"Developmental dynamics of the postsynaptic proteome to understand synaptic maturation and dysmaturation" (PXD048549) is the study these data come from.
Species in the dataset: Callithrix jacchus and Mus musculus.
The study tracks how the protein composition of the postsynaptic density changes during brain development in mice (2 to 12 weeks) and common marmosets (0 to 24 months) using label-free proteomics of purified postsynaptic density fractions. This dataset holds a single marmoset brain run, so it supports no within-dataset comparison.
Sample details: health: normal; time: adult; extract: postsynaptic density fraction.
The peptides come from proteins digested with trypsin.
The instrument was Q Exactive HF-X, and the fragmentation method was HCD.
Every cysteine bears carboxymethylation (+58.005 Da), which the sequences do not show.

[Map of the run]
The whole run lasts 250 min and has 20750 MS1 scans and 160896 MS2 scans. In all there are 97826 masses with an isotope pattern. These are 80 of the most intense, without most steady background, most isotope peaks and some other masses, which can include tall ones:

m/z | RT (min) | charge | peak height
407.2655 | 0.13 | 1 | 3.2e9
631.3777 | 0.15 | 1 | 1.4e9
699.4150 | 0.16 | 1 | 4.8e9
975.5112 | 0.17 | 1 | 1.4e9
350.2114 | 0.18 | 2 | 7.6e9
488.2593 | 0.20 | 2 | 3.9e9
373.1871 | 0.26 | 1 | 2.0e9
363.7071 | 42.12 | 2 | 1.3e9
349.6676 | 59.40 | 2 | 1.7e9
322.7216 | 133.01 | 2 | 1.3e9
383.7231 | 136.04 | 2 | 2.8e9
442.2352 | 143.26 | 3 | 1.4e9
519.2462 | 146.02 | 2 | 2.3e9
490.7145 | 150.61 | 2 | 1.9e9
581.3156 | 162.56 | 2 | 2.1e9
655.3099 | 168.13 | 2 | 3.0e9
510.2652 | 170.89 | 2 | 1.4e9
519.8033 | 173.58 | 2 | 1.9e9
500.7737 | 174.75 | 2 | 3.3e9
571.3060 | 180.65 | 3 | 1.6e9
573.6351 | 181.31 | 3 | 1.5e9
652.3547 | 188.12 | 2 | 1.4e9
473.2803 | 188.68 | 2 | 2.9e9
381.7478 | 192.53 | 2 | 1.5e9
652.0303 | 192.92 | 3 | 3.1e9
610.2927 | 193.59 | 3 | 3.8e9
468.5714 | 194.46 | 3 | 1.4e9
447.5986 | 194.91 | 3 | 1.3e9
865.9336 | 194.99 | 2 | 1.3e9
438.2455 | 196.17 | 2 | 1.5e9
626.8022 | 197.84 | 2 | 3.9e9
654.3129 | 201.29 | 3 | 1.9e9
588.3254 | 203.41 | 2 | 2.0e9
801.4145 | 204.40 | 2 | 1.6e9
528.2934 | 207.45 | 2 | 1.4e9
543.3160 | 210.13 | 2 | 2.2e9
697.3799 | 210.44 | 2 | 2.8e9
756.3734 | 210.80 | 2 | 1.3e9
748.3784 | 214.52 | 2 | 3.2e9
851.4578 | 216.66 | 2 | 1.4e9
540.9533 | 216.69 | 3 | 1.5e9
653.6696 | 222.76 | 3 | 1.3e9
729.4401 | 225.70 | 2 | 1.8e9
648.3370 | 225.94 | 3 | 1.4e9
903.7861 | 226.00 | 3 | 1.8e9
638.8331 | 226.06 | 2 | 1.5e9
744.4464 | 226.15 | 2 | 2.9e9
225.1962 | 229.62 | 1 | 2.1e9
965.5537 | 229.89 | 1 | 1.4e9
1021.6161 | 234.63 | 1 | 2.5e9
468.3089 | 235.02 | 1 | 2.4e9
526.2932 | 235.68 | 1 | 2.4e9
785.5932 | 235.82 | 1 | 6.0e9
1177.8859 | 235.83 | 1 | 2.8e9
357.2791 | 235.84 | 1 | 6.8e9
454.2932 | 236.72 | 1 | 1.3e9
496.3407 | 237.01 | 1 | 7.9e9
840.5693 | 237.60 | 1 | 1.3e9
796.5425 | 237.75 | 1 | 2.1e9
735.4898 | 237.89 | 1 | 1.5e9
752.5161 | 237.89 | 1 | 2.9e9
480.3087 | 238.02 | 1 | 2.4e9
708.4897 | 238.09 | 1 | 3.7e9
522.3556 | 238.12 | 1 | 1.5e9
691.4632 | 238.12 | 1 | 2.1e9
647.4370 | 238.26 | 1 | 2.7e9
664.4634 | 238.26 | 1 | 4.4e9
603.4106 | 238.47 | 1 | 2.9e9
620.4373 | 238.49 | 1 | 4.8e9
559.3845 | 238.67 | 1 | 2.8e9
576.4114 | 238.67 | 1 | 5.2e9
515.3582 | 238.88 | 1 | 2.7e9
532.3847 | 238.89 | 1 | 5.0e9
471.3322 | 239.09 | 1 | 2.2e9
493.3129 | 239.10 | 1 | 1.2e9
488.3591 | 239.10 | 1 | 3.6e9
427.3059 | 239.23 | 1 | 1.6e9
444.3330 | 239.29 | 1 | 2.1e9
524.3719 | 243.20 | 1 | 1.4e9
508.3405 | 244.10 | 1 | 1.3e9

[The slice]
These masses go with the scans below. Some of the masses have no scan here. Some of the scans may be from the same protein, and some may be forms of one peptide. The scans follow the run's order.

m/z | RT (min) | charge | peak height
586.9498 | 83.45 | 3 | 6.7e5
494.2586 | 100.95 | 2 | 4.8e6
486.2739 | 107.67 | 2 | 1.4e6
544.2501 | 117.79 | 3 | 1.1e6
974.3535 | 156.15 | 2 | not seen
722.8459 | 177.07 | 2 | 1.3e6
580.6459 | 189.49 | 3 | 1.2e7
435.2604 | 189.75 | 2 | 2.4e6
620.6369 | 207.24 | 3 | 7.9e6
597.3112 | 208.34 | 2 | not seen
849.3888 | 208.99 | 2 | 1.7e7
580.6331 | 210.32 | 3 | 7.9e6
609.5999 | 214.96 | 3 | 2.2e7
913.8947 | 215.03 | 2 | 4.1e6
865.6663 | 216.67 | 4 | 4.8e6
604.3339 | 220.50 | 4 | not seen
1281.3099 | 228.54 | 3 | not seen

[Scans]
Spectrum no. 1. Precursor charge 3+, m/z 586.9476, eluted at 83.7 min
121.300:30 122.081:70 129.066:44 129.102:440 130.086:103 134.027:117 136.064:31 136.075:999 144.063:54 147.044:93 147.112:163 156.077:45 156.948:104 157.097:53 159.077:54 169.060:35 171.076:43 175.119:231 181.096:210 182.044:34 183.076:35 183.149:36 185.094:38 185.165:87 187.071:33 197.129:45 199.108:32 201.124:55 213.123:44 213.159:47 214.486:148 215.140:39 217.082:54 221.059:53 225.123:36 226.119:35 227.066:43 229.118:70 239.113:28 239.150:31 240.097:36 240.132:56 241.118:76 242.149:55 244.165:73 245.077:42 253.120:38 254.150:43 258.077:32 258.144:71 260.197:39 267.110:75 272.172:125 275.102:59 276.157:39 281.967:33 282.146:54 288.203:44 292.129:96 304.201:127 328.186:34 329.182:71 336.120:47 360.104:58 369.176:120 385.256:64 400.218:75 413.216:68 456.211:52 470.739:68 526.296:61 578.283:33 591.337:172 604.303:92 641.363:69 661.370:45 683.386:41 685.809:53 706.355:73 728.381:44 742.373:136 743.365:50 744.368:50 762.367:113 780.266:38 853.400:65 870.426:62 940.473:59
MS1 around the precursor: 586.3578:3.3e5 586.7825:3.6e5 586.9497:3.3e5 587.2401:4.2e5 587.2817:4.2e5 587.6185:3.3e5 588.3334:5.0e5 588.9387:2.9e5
Plausible peptides:
* KVLDANSCQSELHEK (confidence 0.90)
Matched peaks:
y1-H2O 129.102
y1-NH3 130.086
y1 147.112
y2-H2O 258.144
y2 276.157
y3 413.216
y4 526.296
b6 641.363
b7 728.381
y6 742.373
y7-NH3 853.400
y7 870.426

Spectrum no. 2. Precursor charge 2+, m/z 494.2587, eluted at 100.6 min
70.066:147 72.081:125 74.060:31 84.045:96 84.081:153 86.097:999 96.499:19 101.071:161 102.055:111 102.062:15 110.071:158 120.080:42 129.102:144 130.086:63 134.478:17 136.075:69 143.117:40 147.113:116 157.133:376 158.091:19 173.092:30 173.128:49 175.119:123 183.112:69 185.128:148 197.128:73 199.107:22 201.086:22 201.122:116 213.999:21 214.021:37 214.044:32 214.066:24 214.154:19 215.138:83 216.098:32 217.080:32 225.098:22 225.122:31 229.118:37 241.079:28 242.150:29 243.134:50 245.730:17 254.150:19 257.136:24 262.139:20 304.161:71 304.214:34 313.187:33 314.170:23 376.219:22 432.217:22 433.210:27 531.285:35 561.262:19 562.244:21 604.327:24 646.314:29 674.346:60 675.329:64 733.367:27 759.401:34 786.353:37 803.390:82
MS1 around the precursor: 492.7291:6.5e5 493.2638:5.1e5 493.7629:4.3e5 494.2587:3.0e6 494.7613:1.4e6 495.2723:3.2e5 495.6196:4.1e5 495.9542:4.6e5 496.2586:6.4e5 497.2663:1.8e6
Plausible peptides: no confident match

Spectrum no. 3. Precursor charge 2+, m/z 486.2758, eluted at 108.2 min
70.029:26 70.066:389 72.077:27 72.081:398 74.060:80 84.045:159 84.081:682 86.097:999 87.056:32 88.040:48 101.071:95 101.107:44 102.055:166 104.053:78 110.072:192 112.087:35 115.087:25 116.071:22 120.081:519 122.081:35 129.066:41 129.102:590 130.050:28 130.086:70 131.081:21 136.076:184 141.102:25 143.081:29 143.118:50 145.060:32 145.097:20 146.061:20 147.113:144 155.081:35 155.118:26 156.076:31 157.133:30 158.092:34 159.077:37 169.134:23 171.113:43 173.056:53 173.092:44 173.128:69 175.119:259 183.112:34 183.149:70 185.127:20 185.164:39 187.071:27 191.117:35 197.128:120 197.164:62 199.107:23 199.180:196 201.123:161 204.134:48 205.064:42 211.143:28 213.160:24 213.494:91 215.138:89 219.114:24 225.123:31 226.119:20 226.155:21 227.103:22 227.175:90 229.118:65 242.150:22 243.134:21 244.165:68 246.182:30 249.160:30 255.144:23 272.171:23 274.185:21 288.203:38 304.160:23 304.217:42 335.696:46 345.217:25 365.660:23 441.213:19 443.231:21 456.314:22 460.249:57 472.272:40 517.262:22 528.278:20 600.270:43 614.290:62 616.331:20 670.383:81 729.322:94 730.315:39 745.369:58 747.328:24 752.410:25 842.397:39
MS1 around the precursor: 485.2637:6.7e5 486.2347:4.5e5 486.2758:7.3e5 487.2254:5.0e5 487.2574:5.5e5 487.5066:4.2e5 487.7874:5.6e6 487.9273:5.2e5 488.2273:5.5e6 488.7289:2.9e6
Plausible peptides:
* IIEVGDTPK (confidence 0.99)
Matched peaks:
immonium P 70.066
immonium V 72.081
immonium T 74.060
immonium E-H2O 84.045
immonium K-NH3 84.081
immonium L/I 86.097
immonium D 88.040
immonium K 101.107
immonium E 102.055
y1-H2O 129.102
y1-NH3 130.086
y1 147.113
a2 199.180
y2-H2O 226.155
b2 227.175
y2 244.165
y3 345.217
y4 460.249
y5 517.262
y6 616.331
y7 745.369

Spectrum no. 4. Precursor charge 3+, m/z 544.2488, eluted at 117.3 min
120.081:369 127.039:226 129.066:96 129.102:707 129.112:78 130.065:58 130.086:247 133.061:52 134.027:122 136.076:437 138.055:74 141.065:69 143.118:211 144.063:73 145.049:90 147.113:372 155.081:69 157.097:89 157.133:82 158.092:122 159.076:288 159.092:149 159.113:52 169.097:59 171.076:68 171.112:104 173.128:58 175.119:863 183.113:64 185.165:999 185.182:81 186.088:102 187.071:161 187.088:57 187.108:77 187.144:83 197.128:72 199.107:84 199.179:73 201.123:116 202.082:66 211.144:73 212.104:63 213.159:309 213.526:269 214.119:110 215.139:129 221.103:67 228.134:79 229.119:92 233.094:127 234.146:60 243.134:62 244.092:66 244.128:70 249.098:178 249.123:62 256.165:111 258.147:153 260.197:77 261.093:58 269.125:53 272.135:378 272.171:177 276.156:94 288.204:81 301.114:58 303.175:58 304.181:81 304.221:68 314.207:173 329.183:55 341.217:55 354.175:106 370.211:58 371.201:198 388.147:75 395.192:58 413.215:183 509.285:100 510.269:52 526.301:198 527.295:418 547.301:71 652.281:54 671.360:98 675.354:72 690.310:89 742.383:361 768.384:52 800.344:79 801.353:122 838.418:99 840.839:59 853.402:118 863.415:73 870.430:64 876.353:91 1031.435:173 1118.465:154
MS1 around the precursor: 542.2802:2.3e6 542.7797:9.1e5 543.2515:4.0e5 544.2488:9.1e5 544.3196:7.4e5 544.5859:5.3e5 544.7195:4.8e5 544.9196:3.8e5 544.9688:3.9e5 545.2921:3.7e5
Compared with scan 1, the neutral mass is about 128.10 Da lighter. The peaks in common include scan 1's y1, y2, y3, y4, y6 and y7.
Plausible peptides:
* VLDANSCQSELHEK (confidence 0.99)
Matched peaks:
y1-H2O 129.102
y1-NH3 130.086
y1 147.113
a2 185.165
b2 213.159
y2-H2O 258.147
y2 276.156
DAN internal 301.114
DANS internal 388.147
y3 413.215
y4 526.301
y11++ 652.281
y6 742.383
y7-NH3 853.402
y7 870.430
y8 1031.435
y9 1118.465

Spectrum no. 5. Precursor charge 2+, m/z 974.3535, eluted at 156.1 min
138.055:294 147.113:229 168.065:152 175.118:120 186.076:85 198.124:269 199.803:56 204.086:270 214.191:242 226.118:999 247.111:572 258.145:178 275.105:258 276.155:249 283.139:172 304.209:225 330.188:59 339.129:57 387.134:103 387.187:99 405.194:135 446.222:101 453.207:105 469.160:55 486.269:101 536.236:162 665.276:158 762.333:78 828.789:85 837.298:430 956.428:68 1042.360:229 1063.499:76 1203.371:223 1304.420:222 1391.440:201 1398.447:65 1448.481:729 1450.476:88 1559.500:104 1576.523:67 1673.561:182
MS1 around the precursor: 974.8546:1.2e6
Plausible peptides:
* ICPQGSTCCSEEMEEK (confidence 0.99)
Matched peaks:
y1 147.113
PQ-CO internal 198.124
PQ internal 226.118
a2 247.111
y2-H2O 258.145
b2 275.105
y2 276.155
PQG internal 283.139
y3-H2O 387.187
y3 405.194
y4 536.236
y5 665.276
y14-NH3++ 828.789
y14++ 837.298
y8 1042.360
y9 1203.371
y10 1304.420
y11 1391.440
y12 1448.481
y13-NH3 1559.500
y13 1576.523
y14 1673.561

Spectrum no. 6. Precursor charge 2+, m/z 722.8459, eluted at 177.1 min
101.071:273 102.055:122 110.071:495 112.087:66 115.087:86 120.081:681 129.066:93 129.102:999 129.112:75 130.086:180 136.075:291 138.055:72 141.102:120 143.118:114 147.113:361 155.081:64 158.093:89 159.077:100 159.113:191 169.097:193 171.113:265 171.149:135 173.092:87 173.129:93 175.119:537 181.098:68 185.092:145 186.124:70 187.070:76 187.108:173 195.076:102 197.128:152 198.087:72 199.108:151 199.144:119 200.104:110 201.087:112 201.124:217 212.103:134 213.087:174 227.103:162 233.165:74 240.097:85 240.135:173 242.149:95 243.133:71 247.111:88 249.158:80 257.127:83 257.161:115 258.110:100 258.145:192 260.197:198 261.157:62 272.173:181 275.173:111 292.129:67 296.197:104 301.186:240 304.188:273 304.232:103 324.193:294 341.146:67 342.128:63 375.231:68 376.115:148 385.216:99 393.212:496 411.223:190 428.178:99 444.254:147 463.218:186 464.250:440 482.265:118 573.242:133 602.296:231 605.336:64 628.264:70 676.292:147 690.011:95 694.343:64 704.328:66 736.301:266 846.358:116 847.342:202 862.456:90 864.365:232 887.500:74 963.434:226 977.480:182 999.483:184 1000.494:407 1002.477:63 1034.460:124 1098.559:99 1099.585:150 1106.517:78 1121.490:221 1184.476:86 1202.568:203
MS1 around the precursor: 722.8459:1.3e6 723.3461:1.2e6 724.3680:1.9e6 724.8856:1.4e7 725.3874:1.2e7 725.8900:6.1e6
Plausible peptides:
* (pyro)-QIVSAVQYCHQK (confidence 0.99)
Matched peaks:
immonium Q 101.071
immonium H 110.071
y1-H2O 129.102
y1-NH3 130.086
immonium Y 136.075
y1 147.113
a2 197.128
y2-H2O 257.161
y2-NH3 258.145
y2 275.173
a3 296.197
b3 324.193
b4-H2O 393.212
b4 411.223
b5-H2O 464.250
b5 482.265
y4 573.242
y5 736.301
y6-NH3 847.342
y6 864.365
y7 963.434
y8 1034.460
y9 1121.490
y10-H2O 1202.568

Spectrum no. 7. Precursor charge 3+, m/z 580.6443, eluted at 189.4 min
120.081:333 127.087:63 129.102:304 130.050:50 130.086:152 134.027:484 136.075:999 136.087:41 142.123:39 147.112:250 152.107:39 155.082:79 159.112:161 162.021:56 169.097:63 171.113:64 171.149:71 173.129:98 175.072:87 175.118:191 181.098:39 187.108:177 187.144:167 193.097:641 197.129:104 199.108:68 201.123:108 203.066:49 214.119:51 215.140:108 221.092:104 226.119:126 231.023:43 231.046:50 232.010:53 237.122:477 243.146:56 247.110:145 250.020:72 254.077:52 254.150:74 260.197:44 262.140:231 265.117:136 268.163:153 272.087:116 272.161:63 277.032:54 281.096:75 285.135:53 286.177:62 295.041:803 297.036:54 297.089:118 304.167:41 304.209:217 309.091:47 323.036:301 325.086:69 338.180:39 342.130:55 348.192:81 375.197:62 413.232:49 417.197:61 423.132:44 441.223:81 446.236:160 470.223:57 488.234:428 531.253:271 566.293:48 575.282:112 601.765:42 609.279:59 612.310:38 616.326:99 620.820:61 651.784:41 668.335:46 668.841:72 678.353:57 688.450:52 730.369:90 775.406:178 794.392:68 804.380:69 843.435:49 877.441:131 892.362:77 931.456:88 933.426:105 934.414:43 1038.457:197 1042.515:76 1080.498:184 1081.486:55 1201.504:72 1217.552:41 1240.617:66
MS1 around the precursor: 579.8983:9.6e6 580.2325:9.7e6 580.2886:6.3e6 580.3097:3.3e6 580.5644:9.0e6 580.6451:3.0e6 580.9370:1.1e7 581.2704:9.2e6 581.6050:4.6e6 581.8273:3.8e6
Plausible peptides:
* VSVVNPTAQCTHALLK via the M+1 peak (confidence 0.90)
Matched peaks:
y1-H2O 129.102
y1-NH3 130.086
y1 147.112
a2 159.112
b2-H2O 169.097
b2 187.108
y3++ 187.144
y2 260.197
b3-H2O 268.163
b3 286.177
y11-NH3++ 612.310
y11++ 620.820
y12-H2O++ 668.841
y7 843.435

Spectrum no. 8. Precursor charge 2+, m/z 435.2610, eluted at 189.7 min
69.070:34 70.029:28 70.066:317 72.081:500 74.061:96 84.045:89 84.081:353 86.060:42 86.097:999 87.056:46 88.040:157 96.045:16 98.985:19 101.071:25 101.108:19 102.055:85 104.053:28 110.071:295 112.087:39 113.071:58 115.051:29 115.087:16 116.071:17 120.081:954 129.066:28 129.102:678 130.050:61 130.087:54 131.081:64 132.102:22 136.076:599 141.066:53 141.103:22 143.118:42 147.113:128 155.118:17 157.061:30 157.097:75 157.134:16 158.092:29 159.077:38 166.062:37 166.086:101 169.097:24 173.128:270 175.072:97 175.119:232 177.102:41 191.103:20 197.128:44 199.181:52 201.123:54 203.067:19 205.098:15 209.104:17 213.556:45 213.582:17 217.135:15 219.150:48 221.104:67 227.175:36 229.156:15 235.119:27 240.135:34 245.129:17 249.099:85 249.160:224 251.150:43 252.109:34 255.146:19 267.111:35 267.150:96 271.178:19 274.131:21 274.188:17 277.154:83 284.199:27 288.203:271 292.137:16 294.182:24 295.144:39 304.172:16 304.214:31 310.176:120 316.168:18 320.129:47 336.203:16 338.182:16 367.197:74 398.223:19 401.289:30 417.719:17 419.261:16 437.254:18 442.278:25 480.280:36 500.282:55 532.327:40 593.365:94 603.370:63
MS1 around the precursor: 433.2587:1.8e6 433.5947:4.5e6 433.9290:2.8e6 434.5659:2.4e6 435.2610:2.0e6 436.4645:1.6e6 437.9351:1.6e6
Plausible peptides:
* YLLLGYK (confidence 0.70)
Matched peaks:
immonium K-NH3 84.081
immonium L/I 86.097
immonium K 101.108
y1-H2O 129.102
y1-NH3 130.087
immonium Y 136.076
y1 147.113
a2 249.160
b2 277.154
LLG internal 284.199
y2 310.176
y3 367.197
y4 480.280
y5 593.365

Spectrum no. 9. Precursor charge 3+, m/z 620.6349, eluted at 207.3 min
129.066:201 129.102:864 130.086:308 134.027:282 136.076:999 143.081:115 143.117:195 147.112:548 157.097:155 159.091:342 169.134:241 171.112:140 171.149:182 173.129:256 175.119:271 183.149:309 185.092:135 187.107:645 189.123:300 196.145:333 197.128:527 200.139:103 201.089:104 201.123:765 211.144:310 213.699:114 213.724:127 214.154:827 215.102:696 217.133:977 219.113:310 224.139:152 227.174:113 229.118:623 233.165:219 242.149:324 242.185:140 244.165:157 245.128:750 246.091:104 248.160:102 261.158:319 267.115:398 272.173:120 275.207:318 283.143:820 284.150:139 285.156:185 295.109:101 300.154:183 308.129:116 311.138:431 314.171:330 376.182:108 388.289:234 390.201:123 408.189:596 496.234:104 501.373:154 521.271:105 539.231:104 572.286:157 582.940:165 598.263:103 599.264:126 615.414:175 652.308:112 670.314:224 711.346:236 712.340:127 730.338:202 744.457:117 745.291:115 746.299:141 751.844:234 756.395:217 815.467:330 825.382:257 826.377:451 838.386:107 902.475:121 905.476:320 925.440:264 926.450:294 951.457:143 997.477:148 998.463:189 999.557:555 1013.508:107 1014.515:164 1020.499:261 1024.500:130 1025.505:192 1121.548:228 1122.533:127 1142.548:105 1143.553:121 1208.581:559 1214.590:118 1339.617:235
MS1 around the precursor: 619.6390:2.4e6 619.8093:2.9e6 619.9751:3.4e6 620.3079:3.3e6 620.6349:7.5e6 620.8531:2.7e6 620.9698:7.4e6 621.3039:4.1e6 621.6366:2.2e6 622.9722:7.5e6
Plausible peptides:
* IPFYMSTDCENLLKK (confidence 0.99)
Matched peaks:
y1-H2O 129.102
y1-NH3 130.086
immonium Y 136.076
y1 147.112
a2 183.149
b2 211.144
y2 275.207
y3 388.289
PFY internal 408.189
y4 501.373
b4 521.271
PFYM internal 539.231
y14+++ 582.940
y5 615.414
b5 652.308
y11++ 670.314
y6 744.457
y12++ 751.844
y13++ 825.382
y7 905.476
y8 1020.499
y9 1121.548
y10 1208.581
y11 1339.617
Likely also present: DVVVDLVCYR, charge 2, m/z 619.81; its peaks: y1 175.119, b2 215.102, b3 314.171, y4 598.263, y5 711.346, y6 826.377, y7 925.440

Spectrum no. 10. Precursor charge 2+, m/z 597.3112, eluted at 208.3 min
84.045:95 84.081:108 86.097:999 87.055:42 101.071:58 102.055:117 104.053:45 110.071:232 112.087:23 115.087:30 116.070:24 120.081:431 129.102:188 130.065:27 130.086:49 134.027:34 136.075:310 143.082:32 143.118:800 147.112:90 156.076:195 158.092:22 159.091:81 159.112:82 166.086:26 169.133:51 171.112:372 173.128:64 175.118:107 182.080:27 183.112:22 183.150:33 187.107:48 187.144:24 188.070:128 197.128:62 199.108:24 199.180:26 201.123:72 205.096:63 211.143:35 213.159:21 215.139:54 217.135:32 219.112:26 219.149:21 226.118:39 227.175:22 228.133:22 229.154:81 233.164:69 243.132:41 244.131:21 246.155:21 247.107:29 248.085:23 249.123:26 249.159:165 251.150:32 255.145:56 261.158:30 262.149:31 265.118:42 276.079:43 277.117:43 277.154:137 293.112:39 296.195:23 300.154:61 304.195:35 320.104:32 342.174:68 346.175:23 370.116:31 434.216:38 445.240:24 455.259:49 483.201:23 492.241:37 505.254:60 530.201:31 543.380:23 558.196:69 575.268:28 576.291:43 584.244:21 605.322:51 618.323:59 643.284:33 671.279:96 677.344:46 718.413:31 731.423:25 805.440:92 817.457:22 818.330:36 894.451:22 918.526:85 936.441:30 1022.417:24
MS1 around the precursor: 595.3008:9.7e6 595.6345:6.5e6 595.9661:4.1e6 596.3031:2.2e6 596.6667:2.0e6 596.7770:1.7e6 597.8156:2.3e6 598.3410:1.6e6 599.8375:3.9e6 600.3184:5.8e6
Plausible peptides:
* GLEYLYLSVH (confidence 0.90)
Matched peaks:
immonium E-H2O 84.045
immonium L/I 86.097
immonium E 102.055
immonium H 110.071
immonium Y 136.075
a2 143.118
y1 156.076
SV-CO internal 159.112
b2 171.112
LS-CO internal 173.128
LS-H2O internal 183.112
SV internal 187.107
LS internal 201.123
LE-CO internal 215.139
LE internal 243.132
YL-CO internal 249.159
y2 255.145
EY-CO internal 265.118
YL internal 277.154
EY internal 293.112
b3 300.154
y3 342.174
y4 455.259
y5 618.323

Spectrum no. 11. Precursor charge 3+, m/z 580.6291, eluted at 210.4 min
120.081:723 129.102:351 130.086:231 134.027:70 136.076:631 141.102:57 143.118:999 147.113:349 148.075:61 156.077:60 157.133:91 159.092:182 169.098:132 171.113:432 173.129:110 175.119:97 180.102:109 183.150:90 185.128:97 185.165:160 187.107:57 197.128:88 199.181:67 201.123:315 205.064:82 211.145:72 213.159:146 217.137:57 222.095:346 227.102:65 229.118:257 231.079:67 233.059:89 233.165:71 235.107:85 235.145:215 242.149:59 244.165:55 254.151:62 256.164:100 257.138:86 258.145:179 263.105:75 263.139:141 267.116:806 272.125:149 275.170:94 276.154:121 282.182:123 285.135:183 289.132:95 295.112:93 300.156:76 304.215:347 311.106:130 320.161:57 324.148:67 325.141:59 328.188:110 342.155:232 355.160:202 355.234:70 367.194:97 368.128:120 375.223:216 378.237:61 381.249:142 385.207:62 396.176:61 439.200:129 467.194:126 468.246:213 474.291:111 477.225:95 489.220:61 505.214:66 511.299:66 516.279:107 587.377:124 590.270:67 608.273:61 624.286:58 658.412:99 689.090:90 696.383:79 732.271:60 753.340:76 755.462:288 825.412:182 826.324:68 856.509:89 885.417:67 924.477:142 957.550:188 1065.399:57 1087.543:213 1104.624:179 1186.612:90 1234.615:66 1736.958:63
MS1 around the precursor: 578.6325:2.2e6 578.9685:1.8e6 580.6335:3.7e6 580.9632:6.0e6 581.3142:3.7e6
Plausible peptides:
* MYGFHFTTPALVVEK (confidence 0.90)
Matched peaks:
immonium F 120.081
y1-H2O 129.102
y1-NH3 130.086
immonium Y 136.076
y1 147.113
y2-H2O 258.145
a2 267.116
y2 276.154
PAL internal 282.182
b2 295.112
VVE internal 328.188
GFH internal 342.155
y3 375.223
y7++ 378.237
PALV internal 381.249
y4 474.291
GFHF internal 489.220
y5 587.377
y6 658.412
y7 755.462
y8 856.509
y9 957.550
y10 1104.624
Likely also present: GLEAALVYVENAHVAGK, charge 3, m/z 580.98; its peaks: b2 171.113, y3 275.170, b3 300.156, y5 511.299, y11 1186.612

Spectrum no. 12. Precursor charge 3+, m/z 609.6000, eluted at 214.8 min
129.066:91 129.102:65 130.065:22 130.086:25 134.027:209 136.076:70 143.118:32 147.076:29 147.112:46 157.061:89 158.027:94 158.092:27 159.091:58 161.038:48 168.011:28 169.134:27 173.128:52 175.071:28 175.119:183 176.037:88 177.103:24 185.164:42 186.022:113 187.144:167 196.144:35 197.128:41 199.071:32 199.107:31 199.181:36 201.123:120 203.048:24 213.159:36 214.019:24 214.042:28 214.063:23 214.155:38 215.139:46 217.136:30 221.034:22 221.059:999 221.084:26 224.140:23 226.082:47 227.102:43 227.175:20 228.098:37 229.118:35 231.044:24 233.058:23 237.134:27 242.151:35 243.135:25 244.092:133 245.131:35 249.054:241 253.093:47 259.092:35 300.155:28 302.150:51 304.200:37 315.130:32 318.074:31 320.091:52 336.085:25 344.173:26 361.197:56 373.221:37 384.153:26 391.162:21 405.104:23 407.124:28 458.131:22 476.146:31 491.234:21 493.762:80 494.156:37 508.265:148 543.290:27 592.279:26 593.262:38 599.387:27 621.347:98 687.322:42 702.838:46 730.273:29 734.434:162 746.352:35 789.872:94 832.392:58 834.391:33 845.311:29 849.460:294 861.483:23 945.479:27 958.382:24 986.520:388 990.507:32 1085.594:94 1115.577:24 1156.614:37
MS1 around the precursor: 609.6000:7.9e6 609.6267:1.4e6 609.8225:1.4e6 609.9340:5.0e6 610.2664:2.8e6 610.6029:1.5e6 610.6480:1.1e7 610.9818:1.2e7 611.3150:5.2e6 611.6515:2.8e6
Plausible peptides:
* SCSSSCAVHDLIFWR (confidence 0.99)
Matched peaks:
SS-CO internal 147.076
SS-H2O internal 157.061
y1-NH3 158.092
immonium W 159.091
SS internal 175.071
y1 175.119
LI-CO internal 199.181
DL-CO internal 201.123
a2 221.059
LI internal 227.175
DL internal 229.118
b2-H2O 231.044
CA internal 233.058
VH internal 237.134
b2 249.054
HD internal 253.093
b3-H2O 318.074
SCA internal 320.091
b3 336.085
y2-NH3 344.173
y2 361.197
b4-H2O 405.104
SSCA internal 407.124
y3-NH3 491.234
y7++ 493.762
y3 508.265
y8++ 543.290
y4 621.347
y11++ 702.838
y5 734.434
y12++ 746.352
y13++ 789.872
y6 849.460
y7 986.520
y8 1085.594
y9 1156.614

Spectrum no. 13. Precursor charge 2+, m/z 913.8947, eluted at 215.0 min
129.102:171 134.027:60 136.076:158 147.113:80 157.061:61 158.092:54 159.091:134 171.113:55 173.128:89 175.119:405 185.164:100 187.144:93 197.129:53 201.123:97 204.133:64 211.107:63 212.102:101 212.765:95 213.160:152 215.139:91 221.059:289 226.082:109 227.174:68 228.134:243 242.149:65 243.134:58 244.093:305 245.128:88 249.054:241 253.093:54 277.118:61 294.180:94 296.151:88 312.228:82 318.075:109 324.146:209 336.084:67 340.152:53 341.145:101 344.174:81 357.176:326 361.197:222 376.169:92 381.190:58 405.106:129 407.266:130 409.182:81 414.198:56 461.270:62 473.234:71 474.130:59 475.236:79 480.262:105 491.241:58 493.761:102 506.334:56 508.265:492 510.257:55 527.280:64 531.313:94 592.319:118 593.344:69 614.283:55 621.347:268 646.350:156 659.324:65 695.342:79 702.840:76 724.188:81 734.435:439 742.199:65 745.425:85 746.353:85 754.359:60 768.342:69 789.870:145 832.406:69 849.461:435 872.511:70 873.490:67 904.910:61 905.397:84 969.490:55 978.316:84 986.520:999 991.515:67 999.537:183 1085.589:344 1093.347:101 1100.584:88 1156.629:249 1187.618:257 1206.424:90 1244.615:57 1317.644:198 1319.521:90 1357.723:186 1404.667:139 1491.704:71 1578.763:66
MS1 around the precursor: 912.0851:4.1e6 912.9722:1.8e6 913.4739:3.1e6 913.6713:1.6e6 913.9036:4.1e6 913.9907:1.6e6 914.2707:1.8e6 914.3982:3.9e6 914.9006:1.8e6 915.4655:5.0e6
Same neutral mass as scan 12, in a different charge state and at about the same time. The peaks in common include scan 12's y6, y7, y7++, y8, y9, y11++, y12++ and y13++.
Plausible peptides:
* SCSSSCAVHDLIFWR (confidence 0.99)
Matched peaks:
y1-NH3 158.092
immonium W 159.091
AV internal 171.113
y1 175.119
a2 221.059
LI internal 227.174
b2 249.054
HD internal 253.093
b3-H2O 318.075
b3 336.084
y2-NH3 344.174
y2 361.197
b4-H2O 405.106
y3-NH3 491.241
y7++ 493.761
y3 508.265
y4 621.347
y10++ 659.324
y11++ 702.840
b7-H2O 724.188
y5 734.435
b7 742.199
y12++ 746.353
y13++ 789.870
y6 849.461
y7-NH3 969.490
b9 978.316
y7 986.520
y8 1085.589
b10 1093.347
y9 1156.629
b11 1206.424
y10 1317.644
b12 1319.521
y11 1404.667
y12 1491.704

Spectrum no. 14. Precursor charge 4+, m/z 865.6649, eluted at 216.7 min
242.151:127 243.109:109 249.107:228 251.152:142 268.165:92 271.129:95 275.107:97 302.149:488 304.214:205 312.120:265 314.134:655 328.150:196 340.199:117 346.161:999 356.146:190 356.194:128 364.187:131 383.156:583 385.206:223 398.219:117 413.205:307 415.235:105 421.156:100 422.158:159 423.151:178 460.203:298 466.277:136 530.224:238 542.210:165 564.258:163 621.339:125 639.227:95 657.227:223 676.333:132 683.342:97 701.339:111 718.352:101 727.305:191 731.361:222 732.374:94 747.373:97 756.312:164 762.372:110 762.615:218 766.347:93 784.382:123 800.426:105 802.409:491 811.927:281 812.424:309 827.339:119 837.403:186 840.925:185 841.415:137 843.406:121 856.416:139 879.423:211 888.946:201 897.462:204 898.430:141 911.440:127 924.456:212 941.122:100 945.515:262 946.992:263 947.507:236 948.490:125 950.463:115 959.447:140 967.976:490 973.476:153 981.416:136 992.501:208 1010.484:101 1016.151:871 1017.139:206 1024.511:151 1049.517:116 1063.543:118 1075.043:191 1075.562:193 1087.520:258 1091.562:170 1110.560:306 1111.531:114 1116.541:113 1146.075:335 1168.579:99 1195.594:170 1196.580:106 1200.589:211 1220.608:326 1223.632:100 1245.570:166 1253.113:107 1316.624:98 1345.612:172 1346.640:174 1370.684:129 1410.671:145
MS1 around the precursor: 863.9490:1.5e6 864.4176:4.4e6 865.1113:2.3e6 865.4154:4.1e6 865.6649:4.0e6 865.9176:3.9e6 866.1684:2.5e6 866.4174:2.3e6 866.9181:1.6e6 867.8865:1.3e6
Plausible peptides:
* TDPVPEEGEDVAATISATETLSEEEREELRR via the M+1 peak (confidence 0.90)
Matched peaks:
VAA internal 242.151
b3 314.134
PEE internal 356.146
a4 385.206
b4 413.205
PEEGE internal 542.210
y17+++ 683.342
y14++ 888.946
y15++ 924.456
y16-NH3++ 959.447
y16++ 967.976
y27+++ 1016.151
y17++ 1024.511
y18++ 1075.043
y19++ 1110.560
y20++ 1146.075
y21++ 1195.594
y22++ 1253.113
y25++ 1410.671

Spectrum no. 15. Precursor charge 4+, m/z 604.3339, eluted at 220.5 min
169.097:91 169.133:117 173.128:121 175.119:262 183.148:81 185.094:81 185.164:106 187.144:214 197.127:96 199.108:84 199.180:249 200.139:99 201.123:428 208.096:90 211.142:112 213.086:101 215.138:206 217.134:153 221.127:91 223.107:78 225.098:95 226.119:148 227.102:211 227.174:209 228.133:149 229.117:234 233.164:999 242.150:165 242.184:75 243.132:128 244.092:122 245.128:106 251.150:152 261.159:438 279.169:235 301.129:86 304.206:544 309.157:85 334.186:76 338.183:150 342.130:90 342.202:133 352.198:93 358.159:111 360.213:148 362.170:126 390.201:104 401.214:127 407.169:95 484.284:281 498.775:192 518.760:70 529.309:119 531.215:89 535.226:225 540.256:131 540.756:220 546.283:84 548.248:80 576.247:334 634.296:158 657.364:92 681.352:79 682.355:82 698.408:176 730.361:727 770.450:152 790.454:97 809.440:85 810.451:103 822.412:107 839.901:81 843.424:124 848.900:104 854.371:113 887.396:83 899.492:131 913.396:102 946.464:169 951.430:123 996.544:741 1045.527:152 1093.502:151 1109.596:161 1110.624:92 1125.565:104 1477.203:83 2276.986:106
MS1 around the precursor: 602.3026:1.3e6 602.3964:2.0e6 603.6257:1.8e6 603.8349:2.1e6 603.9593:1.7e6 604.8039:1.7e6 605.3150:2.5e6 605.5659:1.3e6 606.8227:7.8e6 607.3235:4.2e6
Plausible peptides:
* FLEVIKPFCAVLPEIQKPER (confidence 0.90)
Matched peaks:
y1 175.119
a2 233.164
b2 261.159
LEV internal 342.202
b3 390.201
y3 401.214
y8++ 498.775
y4 529.309
PFCAV internal 576.247
y5 657.364
y6 770.450
y7 899.492
y8 996.544

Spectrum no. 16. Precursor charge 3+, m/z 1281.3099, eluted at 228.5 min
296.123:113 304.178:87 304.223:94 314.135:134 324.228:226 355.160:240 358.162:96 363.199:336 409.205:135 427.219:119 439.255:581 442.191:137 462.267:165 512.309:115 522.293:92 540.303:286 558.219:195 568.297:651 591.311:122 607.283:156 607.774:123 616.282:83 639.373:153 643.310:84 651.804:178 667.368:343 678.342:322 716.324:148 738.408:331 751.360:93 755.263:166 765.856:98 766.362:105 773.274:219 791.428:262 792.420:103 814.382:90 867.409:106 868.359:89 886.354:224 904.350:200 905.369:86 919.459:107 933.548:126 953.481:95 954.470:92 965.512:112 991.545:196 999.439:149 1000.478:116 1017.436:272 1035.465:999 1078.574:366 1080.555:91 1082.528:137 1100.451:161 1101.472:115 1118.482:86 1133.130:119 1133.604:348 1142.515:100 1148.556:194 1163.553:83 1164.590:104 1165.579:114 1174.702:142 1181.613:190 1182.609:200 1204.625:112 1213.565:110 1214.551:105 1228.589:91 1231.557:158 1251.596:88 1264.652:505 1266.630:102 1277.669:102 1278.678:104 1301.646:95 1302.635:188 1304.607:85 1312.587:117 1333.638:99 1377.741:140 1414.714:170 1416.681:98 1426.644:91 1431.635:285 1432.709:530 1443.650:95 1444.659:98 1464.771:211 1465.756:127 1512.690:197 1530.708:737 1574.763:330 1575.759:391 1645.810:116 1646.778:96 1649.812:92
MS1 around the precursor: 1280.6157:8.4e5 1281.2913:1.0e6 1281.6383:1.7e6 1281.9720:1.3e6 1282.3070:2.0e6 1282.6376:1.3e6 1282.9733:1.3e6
Plausible peptides:
* LLLGPNGPAVAAVSDLTSEEEEGQSLWSSILSEVSTR (confidence 0.90)
Matched peaks:
y3 363.199
y4 462.267
y5 591.311
y6 678.342
y7 791.428
y17++ 954.470
y9 991.545
y10 1078.574
y11 1264.652
y12 1377.741
y13 1464.771

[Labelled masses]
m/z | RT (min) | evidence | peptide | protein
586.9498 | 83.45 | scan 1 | KVLDANSCQSELHEK | MARK2
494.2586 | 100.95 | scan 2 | unknown | -
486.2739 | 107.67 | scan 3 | IIEVGDTPK | Sec61a2 (or a close relative)
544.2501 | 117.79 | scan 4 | VLDANSCQSELHEK | MARK2
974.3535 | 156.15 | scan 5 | ICPQGSTCCSEEMEEK | GPC4
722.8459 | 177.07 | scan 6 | (pyro)-QIVSAVQYCHQK | MARK2 (or a close relative)
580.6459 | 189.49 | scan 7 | VSVVNPTAQCTHALLK via the M+1 peak | GPC4
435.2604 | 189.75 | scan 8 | YLLLGYK (uncertain) | MARK2, if the peptide is right
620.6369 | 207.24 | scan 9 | IPFYMSTDCENLLKK | MARK2 (or a close relative)
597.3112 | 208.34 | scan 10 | GLEYLYLSVH | DYNC1LI2
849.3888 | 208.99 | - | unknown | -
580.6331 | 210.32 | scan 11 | MYGFHFTTPALVVEK | DYNC1LI2
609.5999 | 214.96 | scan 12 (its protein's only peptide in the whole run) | SCSSSCAVHDLIFWR | RTN3 (rests on one peptide)
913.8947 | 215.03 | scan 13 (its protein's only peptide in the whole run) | SCSSSCAVHDLIFWR | RTN3 (rests on one peptide)
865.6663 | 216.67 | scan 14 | TDPVPEEGEDVAATISATETLSEEEREELRR via the M+1 peak | TPD52
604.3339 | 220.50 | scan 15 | FLEVIKPFCAVLPEIQKPER | Sec61a2
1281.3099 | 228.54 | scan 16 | LLLGPNGPAVAAVSDLTSEEEEGQSLWSSILSEVSTR | DYNC1LI2

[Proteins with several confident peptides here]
- Scans 1, 4, 6 and 9: 4 peptides of Serine/threonine-protein kinase MARK2 (MARK2, U3BAQ8). These scans cover residues 158-169, 269-283 and 715-729 of its 787 residues. 2 of the peptides could also come from a close relative. Scan 8 may belong here too.
- Scans 3 and 15: 2 peptides of Protein transport protein Sec61 subunit alpha isoform 2 (Sec61a2, Q9JLR1, Mus musculus). These scans cover residues 5-24 and 99-107 of its 476 residues. 1 of the peptides could also come from a close relative.
- Scans 5 and 7: 2 peptides of Glypican 4 (GPC4, F6W6Z1). These scans cover residues 124-139 and 300-315 of its 621 residues.
- Scans 10, 11 and 16: 3 peptides of Dynein light intermediate chain (DYNC1LI2, U3E101). These scans cover residues 10-46, 85-94 and 291-305 of its 490 residues.